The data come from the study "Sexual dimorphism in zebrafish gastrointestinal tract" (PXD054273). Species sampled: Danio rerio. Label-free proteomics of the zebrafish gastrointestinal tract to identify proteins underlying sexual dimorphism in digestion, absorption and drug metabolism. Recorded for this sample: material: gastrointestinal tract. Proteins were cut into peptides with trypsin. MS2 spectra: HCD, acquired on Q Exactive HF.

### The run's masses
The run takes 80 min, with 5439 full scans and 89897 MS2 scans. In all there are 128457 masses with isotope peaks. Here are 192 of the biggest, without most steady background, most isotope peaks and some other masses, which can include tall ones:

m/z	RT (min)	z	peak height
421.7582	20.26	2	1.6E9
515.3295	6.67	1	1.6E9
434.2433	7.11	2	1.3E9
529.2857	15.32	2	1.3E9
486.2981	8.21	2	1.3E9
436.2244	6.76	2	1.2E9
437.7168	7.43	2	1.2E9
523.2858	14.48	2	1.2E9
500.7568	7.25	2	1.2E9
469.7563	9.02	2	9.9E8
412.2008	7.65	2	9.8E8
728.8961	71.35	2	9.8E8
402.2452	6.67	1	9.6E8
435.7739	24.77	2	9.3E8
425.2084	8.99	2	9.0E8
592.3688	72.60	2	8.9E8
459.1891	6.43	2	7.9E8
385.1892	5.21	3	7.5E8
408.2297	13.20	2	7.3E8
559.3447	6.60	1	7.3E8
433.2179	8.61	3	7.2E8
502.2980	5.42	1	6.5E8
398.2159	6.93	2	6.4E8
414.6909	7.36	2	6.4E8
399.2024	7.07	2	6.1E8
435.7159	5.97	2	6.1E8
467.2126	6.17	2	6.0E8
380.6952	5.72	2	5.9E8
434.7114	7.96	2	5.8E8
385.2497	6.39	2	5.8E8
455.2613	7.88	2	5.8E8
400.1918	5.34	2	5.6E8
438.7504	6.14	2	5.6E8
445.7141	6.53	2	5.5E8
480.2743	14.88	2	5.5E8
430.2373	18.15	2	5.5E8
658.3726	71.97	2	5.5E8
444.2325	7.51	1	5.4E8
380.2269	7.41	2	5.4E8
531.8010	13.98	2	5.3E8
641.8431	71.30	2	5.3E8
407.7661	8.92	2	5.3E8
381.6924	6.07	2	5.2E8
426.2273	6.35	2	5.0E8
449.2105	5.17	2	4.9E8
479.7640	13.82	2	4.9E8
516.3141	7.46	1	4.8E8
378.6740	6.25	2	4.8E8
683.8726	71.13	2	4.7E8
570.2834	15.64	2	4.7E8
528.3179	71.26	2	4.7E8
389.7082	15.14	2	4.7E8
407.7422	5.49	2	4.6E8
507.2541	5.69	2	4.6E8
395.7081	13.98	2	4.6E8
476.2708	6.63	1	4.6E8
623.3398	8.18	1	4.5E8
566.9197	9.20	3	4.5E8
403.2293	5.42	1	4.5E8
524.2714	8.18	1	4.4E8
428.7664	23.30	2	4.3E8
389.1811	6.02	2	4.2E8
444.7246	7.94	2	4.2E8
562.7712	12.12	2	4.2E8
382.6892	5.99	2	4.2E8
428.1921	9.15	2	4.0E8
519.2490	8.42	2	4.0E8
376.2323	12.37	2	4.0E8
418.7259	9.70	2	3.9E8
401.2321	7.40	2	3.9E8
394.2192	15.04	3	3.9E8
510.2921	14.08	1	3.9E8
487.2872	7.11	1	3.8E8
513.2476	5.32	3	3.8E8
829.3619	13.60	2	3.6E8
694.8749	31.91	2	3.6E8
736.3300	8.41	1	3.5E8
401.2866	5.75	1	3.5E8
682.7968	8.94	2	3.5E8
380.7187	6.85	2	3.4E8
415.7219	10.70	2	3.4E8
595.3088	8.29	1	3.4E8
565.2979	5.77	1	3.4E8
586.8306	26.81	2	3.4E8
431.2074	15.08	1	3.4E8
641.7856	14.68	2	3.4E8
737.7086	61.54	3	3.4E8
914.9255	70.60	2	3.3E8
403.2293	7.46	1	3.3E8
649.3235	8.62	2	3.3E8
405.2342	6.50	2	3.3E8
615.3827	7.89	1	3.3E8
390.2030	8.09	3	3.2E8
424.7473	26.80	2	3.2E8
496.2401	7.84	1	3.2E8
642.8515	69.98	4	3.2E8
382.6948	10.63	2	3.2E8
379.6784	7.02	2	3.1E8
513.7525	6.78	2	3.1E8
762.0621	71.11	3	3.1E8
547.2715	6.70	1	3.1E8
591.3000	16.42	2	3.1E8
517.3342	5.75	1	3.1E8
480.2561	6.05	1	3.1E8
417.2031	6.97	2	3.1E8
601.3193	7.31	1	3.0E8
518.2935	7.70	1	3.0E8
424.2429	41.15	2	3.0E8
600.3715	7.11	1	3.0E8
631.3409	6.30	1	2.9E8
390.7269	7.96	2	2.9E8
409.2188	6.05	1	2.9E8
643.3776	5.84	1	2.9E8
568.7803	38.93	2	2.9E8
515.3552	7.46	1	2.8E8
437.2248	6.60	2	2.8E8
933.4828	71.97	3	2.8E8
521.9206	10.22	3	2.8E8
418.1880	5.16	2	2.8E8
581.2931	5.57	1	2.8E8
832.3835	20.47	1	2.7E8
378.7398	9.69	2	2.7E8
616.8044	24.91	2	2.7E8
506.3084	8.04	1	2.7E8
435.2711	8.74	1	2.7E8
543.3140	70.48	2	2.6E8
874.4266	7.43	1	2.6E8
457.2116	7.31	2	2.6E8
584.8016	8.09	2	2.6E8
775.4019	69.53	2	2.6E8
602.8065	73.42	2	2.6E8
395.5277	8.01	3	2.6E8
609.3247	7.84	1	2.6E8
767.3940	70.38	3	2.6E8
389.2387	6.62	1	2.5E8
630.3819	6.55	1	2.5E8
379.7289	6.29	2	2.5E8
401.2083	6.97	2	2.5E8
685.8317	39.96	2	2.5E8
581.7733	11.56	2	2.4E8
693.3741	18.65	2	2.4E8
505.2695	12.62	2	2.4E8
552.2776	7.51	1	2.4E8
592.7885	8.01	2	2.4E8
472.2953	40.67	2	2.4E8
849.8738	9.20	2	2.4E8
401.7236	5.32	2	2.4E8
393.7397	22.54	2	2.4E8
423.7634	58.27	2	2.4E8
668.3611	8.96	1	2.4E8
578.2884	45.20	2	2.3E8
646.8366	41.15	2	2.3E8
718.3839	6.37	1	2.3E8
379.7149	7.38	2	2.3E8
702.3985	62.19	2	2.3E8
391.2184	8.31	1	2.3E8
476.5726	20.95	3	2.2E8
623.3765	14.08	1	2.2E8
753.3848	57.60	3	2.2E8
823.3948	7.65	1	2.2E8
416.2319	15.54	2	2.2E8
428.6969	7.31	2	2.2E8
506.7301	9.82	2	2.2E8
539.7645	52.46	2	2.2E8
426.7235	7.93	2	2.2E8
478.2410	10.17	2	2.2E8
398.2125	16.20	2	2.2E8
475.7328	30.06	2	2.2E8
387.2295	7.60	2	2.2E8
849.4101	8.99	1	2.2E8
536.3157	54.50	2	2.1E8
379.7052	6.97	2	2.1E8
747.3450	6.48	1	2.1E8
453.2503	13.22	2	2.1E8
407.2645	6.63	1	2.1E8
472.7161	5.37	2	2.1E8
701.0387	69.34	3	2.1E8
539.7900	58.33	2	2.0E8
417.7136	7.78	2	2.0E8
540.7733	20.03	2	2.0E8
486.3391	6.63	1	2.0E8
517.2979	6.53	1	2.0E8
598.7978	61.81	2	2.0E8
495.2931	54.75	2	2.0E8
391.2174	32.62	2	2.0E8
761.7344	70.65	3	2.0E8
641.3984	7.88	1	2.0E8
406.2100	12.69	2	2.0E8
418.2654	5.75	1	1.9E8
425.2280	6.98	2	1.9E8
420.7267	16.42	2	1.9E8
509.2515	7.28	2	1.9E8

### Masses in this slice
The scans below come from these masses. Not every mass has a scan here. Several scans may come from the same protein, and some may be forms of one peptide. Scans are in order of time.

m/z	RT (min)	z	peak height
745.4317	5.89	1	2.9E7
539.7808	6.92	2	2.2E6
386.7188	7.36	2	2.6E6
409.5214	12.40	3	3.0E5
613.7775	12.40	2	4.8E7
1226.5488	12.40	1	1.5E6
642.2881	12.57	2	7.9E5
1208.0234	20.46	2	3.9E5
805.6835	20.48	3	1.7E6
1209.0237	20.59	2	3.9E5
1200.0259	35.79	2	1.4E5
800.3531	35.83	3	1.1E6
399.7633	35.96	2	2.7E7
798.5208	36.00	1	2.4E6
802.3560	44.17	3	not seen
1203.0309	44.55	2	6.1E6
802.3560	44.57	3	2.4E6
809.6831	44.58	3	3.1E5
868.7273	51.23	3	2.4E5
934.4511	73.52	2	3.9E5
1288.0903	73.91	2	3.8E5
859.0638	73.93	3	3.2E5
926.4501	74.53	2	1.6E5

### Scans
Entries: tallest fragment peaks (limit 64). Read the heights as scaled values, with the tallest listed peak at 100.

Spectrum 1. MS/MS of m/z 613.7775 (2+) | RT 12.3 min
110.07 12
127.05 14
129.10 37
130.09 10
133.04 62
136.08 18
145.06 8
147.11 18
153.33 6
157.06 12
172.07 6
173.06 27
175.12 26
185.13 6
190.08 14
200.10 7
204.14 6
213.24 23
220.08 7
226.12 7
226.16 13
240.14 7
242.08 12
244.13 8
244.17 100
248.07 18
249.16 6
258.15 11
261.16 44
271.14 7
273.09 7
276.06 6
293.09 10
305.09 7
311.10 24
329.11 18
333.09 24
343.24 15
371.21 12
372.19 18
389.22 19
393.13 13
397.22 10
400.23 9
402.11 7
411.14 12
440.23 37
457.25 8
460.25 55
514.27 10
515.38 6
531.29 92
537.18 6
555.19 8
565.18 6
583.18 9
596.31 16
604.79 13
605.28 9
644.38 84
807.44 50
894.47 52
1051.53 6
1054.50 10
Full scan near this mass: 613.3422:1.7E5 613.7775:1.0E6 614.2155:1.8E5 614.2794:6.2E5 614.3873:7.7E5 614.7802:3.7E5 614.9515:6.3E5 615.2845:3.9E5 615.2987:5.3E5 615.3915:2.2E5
Sequences that fit:
* GDC(+57.02)SYIAAQNK (99%)
Peak identities: 129.10 (y1-H2O), 130.09 (y1-NH3), 133.04 (immonium C(cam)), 136.08 (immonium Y), 145.06 (a2), 147.11 (y1), 173.06 (b2), 185.13 (internal IA), 200.10 (internal AQ), 220.08 (internal C(+57.02)S-CO), 248.07 (internal C(+57.02)S), 261.16 (y2), 271.14 (internal AAQ), 276.06 (internal DC(+57.02)), 305.09 (a3), 333.09 (b3), 371.21 (y3-H2O), 372.19 (y3-NH3), 389.22 (y3), 393.13 (internal C(+57.02)SY-H2O), 402.11 (b4-H2O), 411.14 (internal C(+57.02)SY), 460.25 (y4), 514.27 (y5-NH3), 531.29 (y5), 555.19 (a5), 583.18 (b5), 644.38 (y6), 807.44 (y7), 894.47 (y8), 1054.50 (y9)

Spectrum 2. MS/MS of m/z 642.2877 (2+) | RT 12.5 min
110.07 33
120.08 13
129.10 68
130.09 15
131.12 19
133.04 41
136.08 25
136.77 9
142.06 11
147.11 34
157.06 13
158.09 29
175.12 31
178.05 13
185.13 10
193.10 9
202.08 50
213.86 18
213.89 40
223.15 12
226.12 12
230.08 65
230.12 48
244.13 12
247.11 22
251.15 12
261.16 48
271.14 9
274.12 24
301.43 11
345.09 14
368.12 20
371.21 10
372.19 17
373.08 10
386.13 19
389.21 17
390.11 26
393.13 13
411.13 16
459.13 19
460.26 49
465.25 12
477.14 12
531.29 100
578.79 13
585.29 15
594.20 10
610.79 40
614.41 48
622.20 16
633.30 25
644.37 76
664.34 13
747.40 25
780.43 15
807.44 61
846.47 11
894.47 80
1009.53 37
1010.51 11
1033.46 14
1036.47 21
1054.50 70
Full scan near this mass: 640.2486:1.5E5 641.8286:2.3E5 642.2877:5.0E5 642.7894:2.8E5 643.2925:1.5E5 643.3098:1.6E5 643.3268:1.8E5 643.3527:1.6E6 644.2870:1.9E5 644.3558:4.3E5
Compared with scan 1, this peptide measures about 57.02 Da heavier. The peaks in common include that scan's y2, y3, y4, y5, y6, y7, y8 and y9. Shifted by that mass: that scan's b2 to 230.08, b3 to 390.11.
Sequences that fit:
* (+57.02)-GDC(+57.02)SYIAAQNK (60%)
* GD(+57.02)C(+57.02)SYIAAQNK (15%)
* other (25%)
Positional isomers that this scan does not fully resolve.
Peak identities for the leading candidate: 129.10 (y1-H2O), 130.09 (y1-NH3), 133.04 (immonium C(cam)), 136.08 (immonium Y), 147.11 (y1), 185.13 (internal IA), 202.08 (a2), 230.08 (b2), 244.13 (y2-NH3), 261.16 (y2), 271.14 (internal AAQ), 371.21 (y3-H2O), 372.19 (y3-NH3), 389.21 (y3), 390.11 (b3), 393.13 (internal C(+57.02)SY-H2O), 411.13 (internal C(+57.02)SY), 459.13 (b4-H2O), 460.26 (y4), 477.14 (b4), 531.29 (y5), 622.20 (b5-H2O), 644.37 (y6), 807.44 (y7), 894.47 (y8), 1054.50 (y9)

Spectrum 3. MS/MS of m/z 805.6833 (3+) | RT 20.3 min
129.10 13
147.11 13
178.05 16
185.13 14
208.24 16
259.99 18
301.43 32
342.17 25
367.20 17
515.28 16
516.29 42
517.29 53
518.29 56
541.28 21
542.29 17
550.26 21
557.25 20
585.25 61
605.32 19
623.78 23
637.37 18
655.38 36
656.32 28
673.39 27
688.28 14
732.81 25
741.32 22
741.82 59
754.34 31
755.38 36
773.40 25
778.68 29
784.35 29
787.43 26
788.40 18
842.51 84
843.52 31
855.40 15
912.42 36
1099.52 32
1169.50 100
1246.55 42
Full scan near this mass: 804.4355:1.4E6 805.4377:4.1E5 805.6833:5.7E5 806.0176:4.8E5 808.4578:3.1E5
Sequences that fit:
* TGNFHVVTENM(+15.99)PC(+57.02)GTTGTTC(+57.02)SK (90%)
Peak identities: 129.10 (y1-H2O), 147.11 (y1), 550.26 (b10++), 557.25 (b5), 585.25 (y11++), 623.78 (b11++), 656.32 (b6), 754.34 (y7), 755.38 (b7), 784.35 (prec-CH4SO+++), 855.40 (y8), 912.42 (y9), 1099.52 (b10), 1169.50 (y11), 1246.55 (b11)

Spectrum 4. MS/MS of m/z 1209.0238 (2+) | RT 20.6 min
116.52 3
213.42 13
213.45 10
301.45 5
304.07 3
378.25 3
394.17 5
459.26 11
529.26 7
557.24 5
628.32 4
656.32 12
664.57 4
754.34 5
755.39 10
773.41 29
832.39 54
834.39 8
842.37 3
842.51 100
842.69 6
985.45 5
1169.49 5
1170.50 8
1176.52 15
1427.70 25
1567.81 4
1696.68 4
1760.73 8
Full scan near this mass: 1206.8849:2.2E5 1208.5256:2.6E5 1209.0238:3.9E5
Sequences that fit:
* TGNFHVVTENM(+15.99)PC(+57.02)GTTGTTC(+57.02)SK picked at isotope +2 (85%)
* other (15%)
Peak identities: 394.17 (y3), 557.24 (b5), 628.32 (a6), 656.32 (b6), 754.34 (y7), 755.39 (b7), 1169.49 (y11), 1170.50 (y11 M+1)

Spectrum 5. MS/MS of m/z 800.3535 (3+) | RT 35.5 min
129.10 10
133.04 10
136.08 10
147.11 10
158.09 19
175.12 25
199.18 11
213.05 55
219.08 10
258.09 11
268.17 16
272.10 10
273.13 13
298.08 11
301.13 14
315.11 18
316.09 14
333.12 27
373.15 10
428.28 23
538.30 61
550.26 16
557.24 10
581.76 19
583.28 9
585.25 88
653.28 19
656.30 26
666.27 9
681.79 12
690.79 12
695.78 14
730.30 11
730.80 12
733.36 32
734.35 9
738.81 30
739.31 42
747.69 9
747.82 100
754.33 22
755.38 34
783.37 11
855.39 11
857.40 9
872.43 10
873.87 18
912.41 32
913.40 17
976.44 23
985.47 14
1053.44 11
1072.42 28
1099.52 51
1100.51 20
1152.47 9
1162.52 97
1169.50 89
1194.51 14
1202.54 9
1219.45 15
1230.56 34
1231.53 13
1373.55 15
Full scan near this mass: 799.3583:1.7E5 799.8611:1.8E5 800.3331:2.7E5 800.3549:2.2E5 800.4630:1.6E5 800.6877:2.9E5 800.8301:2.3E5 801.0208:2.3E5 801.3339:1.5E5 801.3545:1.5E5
Relative to scan 3, this peptide measures about 15.99 Da lighter. The peaks in common include scan 3's b10, b10++, y1, y7, y8, y9, y11 and y11++. Moved by the same mass: scan 3's b11 to 1230.56.
Sequences that fit:
* TGNFHVVTENMPC(+57.02)GTTGTTC(+57.02)SK (99%)
Peak identities: 129.10 (y1-H2O), 133.04 (immonium C(cam)), 147.11 (y1), 315.11 (internal PC(+57.02)G), 550.26 (b10++), 557.24 (b5), 585.25 (y11++), 653.28 (y6), 656.30 (b6), 754.33 (y7), 755.38 (b7), 855.39 (y8), 873.87 (b16++), 912.41 (y9), 913.40 (y17-NH3++), 985.47 (b9), 1072.42 (y10), 1099.52 (b10), 1152.47 (y11-NH3), 1169.50 (y11), 1230.56 (b11)

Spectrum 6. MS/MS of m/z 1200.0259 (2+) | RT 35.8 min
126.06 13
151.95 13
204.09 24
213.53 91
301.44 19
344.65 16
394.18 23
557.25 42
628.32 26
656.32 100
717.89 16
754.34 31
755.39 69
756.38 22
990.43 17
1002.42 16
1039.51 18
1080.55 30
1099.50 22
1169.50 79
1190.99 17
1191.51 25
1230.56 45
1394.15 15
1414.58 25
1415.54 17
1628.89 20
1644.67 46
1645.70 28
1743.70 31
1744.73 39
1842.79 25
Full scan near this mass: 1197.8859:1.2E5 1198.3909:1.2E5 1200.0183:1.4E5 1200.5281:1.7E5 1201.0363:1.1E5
Same neutral mass as scan 5, in a different charge state and at about the same time. The peaks in common include that scan's b5, b6, b7, b10, b11, y7 and y11.
Sequences that fit:
* TGNFHVVTENMPC(+57.02)GTTGTTC(+57.02)SK (90%)
Peak identities: 394.18 (y3), 557.25 (b5), 628.32 (a6), 656.32 (b6), 754.34 (y7), 755.39 (b7), 990.43 (y18++), 1099.50 (b10), 1169.50 (y11), 1191.51 (prec-NH3++), 1230.56 (b11), 1414.58 (y13), 1644.67 (y15), 1645.70 (b15), 1842.79 (y17)

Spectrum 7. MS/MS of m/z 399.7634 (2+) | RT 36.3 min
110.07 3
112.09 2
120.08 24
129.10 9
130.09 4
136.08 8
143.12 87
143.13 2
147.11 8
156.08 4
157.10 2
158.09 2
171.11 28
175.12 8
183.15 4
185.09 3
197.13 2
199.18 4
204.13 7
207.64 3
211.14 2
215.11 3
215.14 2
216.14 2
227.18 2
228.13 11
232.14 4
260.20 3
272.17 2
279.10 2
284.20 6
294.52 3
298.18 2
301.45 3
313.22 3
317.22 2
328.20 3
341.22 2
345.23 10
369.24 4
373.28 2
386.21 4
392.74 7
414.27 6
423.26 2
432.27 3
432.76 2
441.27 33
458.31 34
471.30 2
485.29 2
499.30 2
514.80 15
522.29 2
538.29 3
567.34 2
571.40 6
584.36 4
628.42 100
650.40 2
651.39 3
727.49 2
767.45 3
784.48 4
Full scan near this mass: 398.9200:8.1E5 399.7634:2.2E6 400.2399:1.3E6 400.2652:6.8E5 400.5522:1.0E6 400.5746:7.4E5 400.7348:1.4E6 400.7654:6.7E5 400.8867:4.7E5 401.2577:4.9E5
Sequences that fit:
* AVGILLGR (99%)
Peak identities: 112.09 (immonium R-NH3), 129.10 (internal VG-CO), 143.12 (a2), 157.10 (internal VG), 158.09 (y1-NH3), 171.11 (b2), 175.12 (y1), 199.18 (internal IL-CO), 215.11 (y2-NH3), 227.18 (internal IL), 228.13 (b3), 232.14 (y2), 284.20 (internal GIL), 313.22 (a4), 328.20 (y3-NH3), 341.22 (b4), 345.23 (y3), 458.31 (y4), 571.40 (y5), 628.42 (y6), 727.49 (y7)

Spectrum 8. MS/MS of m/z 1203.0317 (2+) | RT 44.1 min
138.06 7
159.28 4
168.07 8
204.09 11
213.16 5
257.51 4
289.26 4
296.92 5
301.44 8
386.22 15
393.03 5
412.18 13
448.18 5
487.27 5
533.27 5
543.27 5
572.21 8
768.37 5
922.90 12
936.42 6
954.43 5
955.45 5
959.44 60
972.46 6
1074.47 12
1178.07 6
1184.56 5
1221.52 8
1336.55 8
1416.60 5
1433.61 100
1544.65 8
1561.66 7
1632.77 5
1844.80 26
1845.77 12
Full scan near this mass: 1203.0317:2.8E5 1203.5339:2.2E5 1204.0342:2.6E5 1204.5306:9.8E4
Sequences that fit:
* VLSTC(+57.02)PDAQPDFDPC(+57.02)SQTPNR (99%)
Peak identities: 213.16 (b2), 386.22 (y3), 412.18 (internal PDAQ), 487.27 (y4), 543.27 (b5-H2O), 922.90 (y16++), 954.43 (b9-H2O), 959.44 (y8), 972.46 (b9), 1074.47 (y9), 1221.52 (y10), 1336.55 (y11), 1416.60 (y12-NH3), 1433.61 (y12), 1544.65 (y13-NH3), 1561.66 (y13), 1844.80 (y16)

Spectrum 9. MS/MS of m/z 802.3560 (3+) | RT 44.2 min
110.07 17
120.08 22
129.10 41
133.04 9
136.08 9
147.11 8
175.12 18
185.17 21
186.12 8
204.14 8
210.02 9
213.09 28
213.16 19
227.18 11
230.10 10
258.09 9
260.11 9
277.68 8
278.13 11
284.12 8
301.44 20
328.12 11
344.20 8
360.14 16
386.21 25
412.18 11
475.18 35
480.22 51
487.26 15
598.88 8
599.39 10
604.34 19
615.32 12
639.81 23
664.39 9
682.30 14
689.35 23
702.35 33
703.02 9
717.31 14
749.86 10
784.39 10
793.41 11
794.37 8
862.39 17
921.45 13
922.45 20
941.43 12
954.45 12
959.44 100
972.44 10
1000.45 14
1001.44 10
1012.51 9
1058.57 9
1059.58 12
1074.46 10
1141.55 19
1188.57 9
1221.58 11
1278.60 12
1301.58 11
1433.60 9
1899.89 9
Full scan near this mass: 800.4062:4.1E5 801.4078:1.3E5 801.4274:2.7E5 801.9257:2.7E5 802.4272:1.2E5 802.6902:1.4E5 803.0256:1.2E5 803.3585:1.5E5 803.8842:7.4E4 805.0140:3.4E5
The same neutral mass as scan 8, in a different charge state and at about the same time. The peaks in common include that scan's b2, b9, y3, y4, y8, y9 and y12.
Sequences that fit:
* VLSTC(+57.02)PDAQPDFDPC(+57.02)SQTPNR (99%)
Peak identities: 120.08 (immonium F), 133.04 (immonium C(cam)), 175.12 (y1), 185.17 (a2), 213.16 (b2), 284.12 (internal PDA), 386.21 (y3), 412.18 (internal PDAQ), 475.18 (internal PDFD), 480.22 (y8++), 487.26 (y4), 615.32 (y5), 702.35 (y6), 717.31 (y12++), 862.39 (y7), 941.43 (y8-H2O), 954.45 (b9-H2O), 959.44 (y8), 972.44 (b9), 1074.46 (y9), 1433.60 (y12)

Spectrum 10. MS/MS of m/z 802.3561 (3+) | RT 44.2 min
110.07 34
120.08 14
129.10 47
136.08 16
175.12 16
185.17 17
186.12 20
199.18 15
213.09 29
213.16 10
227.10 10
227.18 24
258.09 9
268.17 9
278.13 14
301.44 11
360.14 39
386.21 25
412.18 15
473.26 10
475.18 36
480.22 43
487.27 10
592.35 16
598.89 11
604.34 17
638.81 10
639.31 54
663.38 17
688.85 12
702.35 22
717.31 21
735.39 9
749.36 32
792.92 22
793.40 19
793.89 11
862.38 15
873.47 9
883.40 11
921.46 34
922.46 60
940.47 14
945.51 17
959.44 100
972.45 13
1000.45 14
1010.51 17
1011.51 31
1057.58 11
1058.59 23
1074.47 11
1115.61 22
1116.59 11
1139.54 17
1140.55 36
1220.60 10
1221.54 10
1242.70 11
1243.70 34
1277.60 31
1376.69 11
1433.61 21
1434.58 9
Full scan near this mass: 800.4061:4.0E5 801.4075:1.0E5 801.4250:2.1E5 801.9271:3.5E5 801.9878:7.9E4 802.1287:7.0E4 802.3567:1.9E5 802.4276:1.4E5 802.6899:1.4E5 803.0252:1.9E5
Same precursor as scan 9 and at about the same time. The peaks in common include that scan's y4, y6, y7, y8, y8++, y9, y12 and y12++.
Sequences that fit:
* VLSTC(+57.02)PDAQPDFDPC(+57.02)SQTPNR (99%)
Peak identities: 120.08 (immonium F), 175.12 (y1), 185.17 (a2), 213.16 (b2), 386.21 (y3), 412.18 (internal PDAQ), 475.18 (internal PDFD), 480.22 (y8++), 487.27 (y4), 702.35 (y6), 717.31 (y12++), 862.38 (y7), 959.44 (y8), 972.45 (b9), 1074.47 (y9), 1221.54 (y10), 1433.61 (y12)

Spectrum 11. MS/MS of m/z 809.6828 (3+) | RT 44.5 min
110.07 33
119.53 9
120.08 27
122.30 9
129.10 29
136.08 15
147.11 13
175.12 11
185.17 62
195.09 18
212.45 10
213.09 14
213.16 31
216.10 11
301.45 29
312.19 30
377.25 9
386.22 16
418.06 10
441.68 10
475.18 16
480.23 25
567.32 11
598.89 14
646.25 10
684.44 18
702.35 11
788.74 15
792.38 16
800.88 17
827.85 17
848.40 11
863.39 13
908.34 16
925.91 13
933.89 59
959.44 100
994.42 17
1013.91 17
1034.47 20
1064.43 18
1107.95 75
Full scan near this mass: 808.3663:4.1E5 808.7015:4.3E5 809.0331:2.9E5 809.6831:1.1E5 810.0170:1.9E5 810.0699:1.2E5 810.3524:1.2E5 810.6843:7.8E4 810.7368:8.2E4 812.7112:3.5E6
Sequences that fit:
* VLSTC(+57.02)PDAQPDFDPC(+57.02)SQTPNR plus a sodium ion in place of a proton (+21.982 Da), site not determined (40%)
* other (60%)
Peak identities: 120.08 (immonium F), 175.12 (y1), 185.17 (a2), 213.09 (internal PD), 213.16 (b2), 216.10 (internal SQ), 386.22 (y3), 480.23 (y8++), 646.25 (internal PDAQPD(+21.98)), 702.35 (y6), 827.85 (y14++), 933.89 (y16++), 959.44 (y8), 1013.91 (y17++), 1064.43 (y18++), 1107.95 (y19++)

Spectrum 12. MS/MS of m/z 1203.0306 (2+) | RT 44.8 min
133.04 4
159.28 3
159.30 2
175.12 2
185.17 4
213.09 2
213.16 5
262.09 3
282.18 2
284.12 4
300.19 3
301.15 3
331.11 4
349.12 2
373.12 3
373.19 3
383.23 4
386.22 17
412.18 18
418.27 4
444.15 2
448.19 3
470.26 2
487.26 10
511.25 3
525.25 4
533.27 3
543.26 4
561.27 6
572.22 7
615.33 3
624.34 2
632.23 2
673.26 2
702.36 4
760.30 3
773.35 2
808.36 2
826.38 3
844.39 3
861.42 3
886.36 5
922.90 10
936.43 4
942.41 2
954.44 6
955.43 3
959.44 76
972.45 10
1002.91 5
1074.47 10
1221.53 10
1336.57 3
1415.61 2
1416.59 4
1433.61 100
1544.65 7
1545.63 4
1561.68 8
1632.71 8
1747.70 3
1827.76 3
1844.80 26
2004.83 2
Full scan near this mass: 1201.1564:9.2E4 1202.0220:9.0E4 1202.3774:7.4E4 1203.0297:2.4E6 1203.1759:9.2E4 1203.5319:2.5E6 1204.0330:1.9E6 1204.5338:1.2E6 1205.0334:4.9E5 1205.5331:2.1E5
The same neutral mass as scan 10, in a different charge state. Recurring here: scan 10's y1, y3, y4, y6, y8, y9, y10 and y12.
Sequences that fit:
* VLSTC(+57.02)PDAQPDFDPC(+57.02)SQTPNR (99%)
Peak identities: 133.04 (immonium C(cam)), 175.12 (y1), 185.17 (a2), 213.09 (internal PD), 213.16 (b2), 262.09 (internal TC(+57.02)), 282.18 (b3-H2O), 284.12 (internal PDA), 300.19 (b3), 331.11 (internal STC(+57.02)-H2O), 349.12 (internal STC(+57.02)), 373.12 (internal C(+57.02)PD), 383.23 (b4-H2O), 386.22 (y3), 412.18 (internal PDAQ), 444.15 (internal C(+57.02)PDA), 487.26 (y4), 533.27 (a5), 543.26 (b5-H2O), 561.27 (b5), 615.33 (y5), 702.36 (y6), 773.35 (b7), 826.38 (b8-H2O), 844.39 (b8), 922.90 (y16++), 942.41 (y8-NH3), 954.44 (b9-H2O), 955.43 (b9-NH3), 959.44 (y8), 972.45 (b9), 1002.91 (y17++), 1074.47 (y9), 1221.53 (y10), 1336.57 (y11), 1415.61 (y12-H2O), 1416.59 (y12-NH3), 1433.61 (y12), 1544.65 (y13-NH3), 1561.68 (y13), 1632.71 (y14), 1827.76 (y16-NH3), 1844.80 (y16), 2004.83 (y17)

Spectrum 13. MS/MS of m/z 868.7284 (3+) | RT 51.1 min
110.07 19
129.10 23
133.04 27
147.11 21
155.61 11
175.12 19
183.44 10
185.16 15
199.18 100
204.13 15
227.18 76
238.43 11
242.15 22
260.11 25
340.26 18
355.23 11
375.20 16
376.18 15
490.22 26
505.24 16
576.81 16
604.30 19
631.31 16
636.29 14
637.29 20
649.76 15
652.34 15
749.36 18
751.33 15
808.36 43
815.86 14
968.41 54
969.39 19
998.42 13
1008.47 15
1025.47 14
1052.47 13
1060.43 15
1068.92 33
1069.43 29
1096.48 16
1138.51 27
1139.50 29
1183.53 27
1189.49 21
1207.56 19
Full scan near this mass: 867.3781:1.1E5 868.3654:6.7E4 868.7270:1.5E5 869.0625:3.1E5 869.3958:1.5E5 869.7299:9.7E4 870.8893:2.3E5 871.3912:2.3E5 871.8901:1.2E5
Sequences that fit:
* IILQPQHM(+15.99)DDVC(+57.02)GLC(+57.02)GNFNGN(+0.98)GK (60%)
* IILQPQHM(+15.99)DDVC(+57.02)GLC(+57.02)GNFN(+0.98)GNGK (35%)
Positional isomers that this scan does not fully resolve.
Peak identities for the leading candidate: 110.07 (immonium H), 129.10 (y1-H2O), 133.04 (immonium C(cam)), 147.11 (y1), 199.18 (a2), 204.13 (y2), 227.18 (b2), 242.15 (internal LQ), 260.11 (internal VC(+57.02)), 340.26 (b3), 355.23 (internal ILQ), 376.18 (y4), 490.22 (y5), 604.30 (b10++), 637.29 (y6), 649.76 (y12++), 751.33 (y7), 808.36 (y8), 968.41 (y9), 1060.43 (y19-NH3++), 1068.92 (y19++), 1138.51 (y11), 1139.50 (y11 M+1), 1189.49 (y21++), 1207.56 (b10)

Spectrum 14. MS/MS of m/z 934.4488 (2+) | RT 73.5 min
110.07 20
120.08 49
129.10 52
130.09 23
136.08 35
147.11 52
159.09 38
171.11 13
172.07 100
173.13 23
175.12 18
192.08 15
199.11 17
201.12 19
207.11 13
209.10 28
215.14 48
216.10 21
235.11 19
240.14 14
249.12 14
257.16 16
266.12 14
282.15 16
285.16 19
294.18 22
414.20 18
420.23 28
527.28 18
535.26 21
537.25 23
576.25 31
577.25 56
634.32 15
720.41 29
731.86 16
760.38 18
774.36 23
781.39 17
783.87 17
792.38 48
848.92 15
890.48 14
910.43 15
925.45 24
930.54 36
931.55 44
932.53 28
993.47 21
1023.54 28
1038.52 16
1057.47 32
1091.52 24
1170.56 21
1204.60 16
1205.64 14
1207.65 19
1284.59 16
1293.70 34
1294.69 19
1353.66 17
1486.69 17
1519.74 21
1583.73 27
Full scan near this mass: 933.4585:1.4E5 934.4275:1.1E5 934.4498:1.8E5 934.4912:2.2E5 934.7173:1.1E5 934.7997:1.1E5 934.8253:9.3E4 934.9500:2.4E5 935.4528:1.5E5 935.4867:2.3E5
Sequences that fit:
* GNLPTTNIM(+15.99)EFVDSWK (99%)
Peak identities: 120.08 (immonium F), 129.10 (y1-H2O), 130.09 (y1-NH3), 147.11 (y1), 159.09 (immonium W), 172.07 (b2), 257.16 (a3), 285.16 (b3), 414.20 (internal PTTN), 420.23 (y3), 527.28 (internal PTTNI), 535.26 (y4), 634.32 (y5), 760.38 (y13-CH4SO++), 781.39 (y6), 783.87 (y13-NH3++), 792.38 (y13++), 848.92 (y14++), 910.43 (y7), 925.45 (prec-H2O++), 993.47 (y8-CH4SO), 1057.47 (y8), 1170.56 (y9), 1284.59 (y10), 1486.69 (y12), 1519.74 (y13-CH4SO), 1583.73 (y13)

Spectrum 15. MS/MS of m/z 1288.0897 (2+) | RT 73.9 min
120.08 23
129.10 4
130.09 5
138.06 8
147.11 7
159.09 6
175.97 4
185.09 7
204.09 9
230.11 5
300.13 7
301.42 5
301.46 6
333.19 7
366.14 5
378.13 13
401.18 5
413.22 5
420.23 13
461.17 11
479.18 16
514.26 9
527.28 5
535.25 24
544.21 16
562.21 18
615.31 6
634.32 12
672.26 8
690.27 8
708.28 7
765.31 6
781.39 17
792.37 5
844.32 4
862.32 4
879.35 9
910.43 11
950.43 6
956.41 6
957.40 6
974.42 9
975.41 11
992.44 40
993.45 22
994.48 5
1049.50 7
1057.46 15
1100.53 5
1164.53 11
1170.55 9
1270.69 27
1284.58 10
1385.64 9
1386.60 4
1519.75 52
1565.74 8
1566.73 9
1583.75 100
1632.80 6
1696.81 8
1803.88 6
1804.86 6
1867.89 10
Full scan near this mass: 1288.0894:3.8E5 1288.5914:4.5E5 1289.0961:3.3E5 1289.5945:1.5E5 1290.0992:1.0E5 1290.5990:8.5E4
Against scan 14, this peptide measures about 707.28 Da heavier. Shared peaks include scan 14's y5, y6, y7, y8, y9, y10, y13 and y13++. Shifted by that mass: scan 14's b2 to 879.35 (b8 here), b3 to 992.44 (b9 here).
Sequences that fit:
* DDFTTQGNLPTTNIM(+15.99)EFVDSWK (99%)
Peak identities: 120.08 (immonium F), 129.10 (y1-H2O), 130.09 (y1-NH3), 147.11 (y1), 159.09 (immonium W), 230.11 (internal TQ), 300.13 (internal QGN), 333.19 (y2), 378.13 (b3), 401.18 (internal TQGN), 413.22 (internal QGNL), 420.23 (y3), 461.17 (b4-H2O), 479.18 (b4), 527.28 (internal PTTNI), 535.25 (y4), 562.21 (b5-H2O), 634.32 (y5), 690.27 (b6-H2O), 708.28 (b6), 765.31 (b7), 781.39 (y6), 792.37 (y13++), 862.32 (b8-NH3), 879.35 (b8), 910.43 (y7), 974.42 (b9-H2O), 975.41 (b9-NH3), 992.44 (b9), 1057.46 (y8), 1170.55 (y9), 1284.58 (y10), 1385.64 (y11), 1519.75 (y13-CH4SO), 1565.74 (y13-H2O), 1566.73 (y13-NH3), 1583.75 (y13), 1696.81 (y14), 1803.88 (y16-CH4SO), 1867.89 (y16)

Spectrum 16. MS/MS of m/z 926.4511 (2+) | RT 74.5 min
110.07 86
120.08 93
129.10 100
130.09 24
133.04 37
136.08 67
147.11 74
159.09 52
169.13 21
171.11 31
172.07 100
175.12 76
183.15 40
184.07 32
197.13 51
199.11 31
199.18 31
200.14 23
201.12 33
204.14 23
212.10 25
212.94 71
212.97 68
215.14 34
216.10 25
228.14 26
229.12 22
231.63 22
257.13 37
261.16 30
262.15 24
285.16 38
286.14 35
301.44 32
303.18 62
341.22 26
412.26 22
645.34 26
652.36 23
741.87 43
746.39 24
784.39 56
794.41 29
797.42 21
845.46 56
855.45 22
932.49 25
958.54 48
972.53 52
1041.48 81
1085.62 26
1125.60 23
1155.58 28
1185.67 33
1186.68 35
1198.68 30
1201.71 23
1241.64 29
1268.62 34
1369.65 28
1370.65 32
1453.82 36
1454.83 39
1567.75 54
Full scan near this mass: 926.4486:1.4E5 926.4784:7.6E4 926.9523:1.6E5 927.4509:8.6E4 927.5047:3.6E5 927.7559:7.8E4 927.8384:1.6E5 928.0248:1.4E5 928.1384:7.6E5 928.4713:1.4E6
Compared with scan 14, the neutral mass is about 16.00 Da lighter. The peaks in common include that scan's b2, b3 and y1. Shifted by that mass, divided by the ion's charge: that scan's y8 to 1041.48, y10 to 1268.62, y13 to 1567.75, y13++ to 784.39.
Sequences that fit:
* GNLPTTNIMEFVDSWK (90%)
Peak identities: 120.08 (immonium F), 129.10 (y1-H2O), 130.09 (y1-NH3), 147.11 (y1), 159.09 (immonium W), 172.07 (b2), 285.16 (b3), 784.39 (y13++), 794.41 (b8-NH3), 1041.48 (y8), 1268.62 (y10), 1369.65 (y11), 1370.65 (y11 M+1), 1567.75 (y13)

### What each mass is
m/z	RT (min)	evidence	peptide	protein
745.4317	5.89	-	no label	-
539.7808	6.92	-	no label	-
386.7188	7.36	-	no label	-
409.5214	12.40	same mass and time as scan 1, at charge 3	GDC(+57.02)SYIAAQNK	muc2.1
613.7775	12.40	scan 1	GDC(+57.02)SYIAAQNK	muc2.1
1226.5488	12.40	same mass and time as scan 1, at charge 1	GDC(+57.02)SYIAAQNK	muc2.1
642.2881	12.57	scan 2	(+57.02)-GDC(+57.02)SYIAAQNK (uncertain)	muc2.1, if the peptide is right
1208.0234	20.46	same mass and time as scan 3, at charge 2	TGNFHVVTENM(+15.99)PC(+57.02)GTTGTTC(+57.02)SK	muc2.1
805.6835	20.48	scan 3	TGNFHVVTENM(+15.99)PC(+57.02)GTTGTTC(+57.02)SK	muc2.1
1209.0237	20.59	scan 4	TGNFHVVTENM(+15.99)PC(+57.02)GTTGTTC(+57.02)SK picked at isotope +2	muc2.1
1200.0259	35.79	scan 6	TGNFHVVTENMPC(+57.02)GTTGTTC(+57.02)SK	muc2.1
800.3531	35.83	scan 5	TGNFHVVTENMPC(+57.02)GTTGTTC(+57.02)SK	muc2.1
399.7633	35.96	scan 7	AVGILLGR	muc2.1
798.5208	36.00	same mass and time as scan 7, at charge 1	AVGILLGR	muc2.1
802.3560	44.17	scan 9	VLSTC(+57.02)PDAQPDFDPC(+57.02)SQTPNR	muc2.1
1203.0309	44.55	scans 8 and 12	VLSTC(+57.02)PDAQPDFDPC(+57.02)SQTPNR	muc2.1
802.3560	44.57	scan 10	VLSTC(+57.02)PDAQPDFDPC(+57.02)SQTPNR	muc2.1
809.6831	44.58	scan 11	VLSTC(+57.02)PDAQPDFDPC(+57.02)SQTPNR and a sodium ion in place of a proton (+21.982 Da), position not fixed by the fragments (only a guess)	muc2.1, if the peptide is right
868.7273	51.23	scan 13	IILQPQHM(+15.99)DDVC(+57.02)GLC(+57.02)GNFNGN(+0.98)GK (site uncertain)	muc2.1
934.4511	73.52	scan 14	GNLPTTNIM(+15.99)EFVDSWK	muc2.1
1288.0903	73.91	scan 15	DDFTTQGNLPTTNIM(+15.99)EFVDSWK	muc2.1
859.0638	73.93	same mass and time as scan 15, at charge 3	DDFTTQGNLPTTNIM(+15.99)EFVDSWK	muc2.1
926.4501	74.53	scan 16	GNLPTTNIMEFVDSWK	muc2.1

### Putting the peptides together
- Scans 1, 3, 4, 5, 6, 7, 8, 9, 10, 12, 13, 14, 15 and 16: 7 peptides of Mucin-5B (muc2.1, A0AC58IXE6). These scans cover residues 882-892, 897-926 and 978-1043 of its 3308 residues. Scans 2 and 11 may belong here too.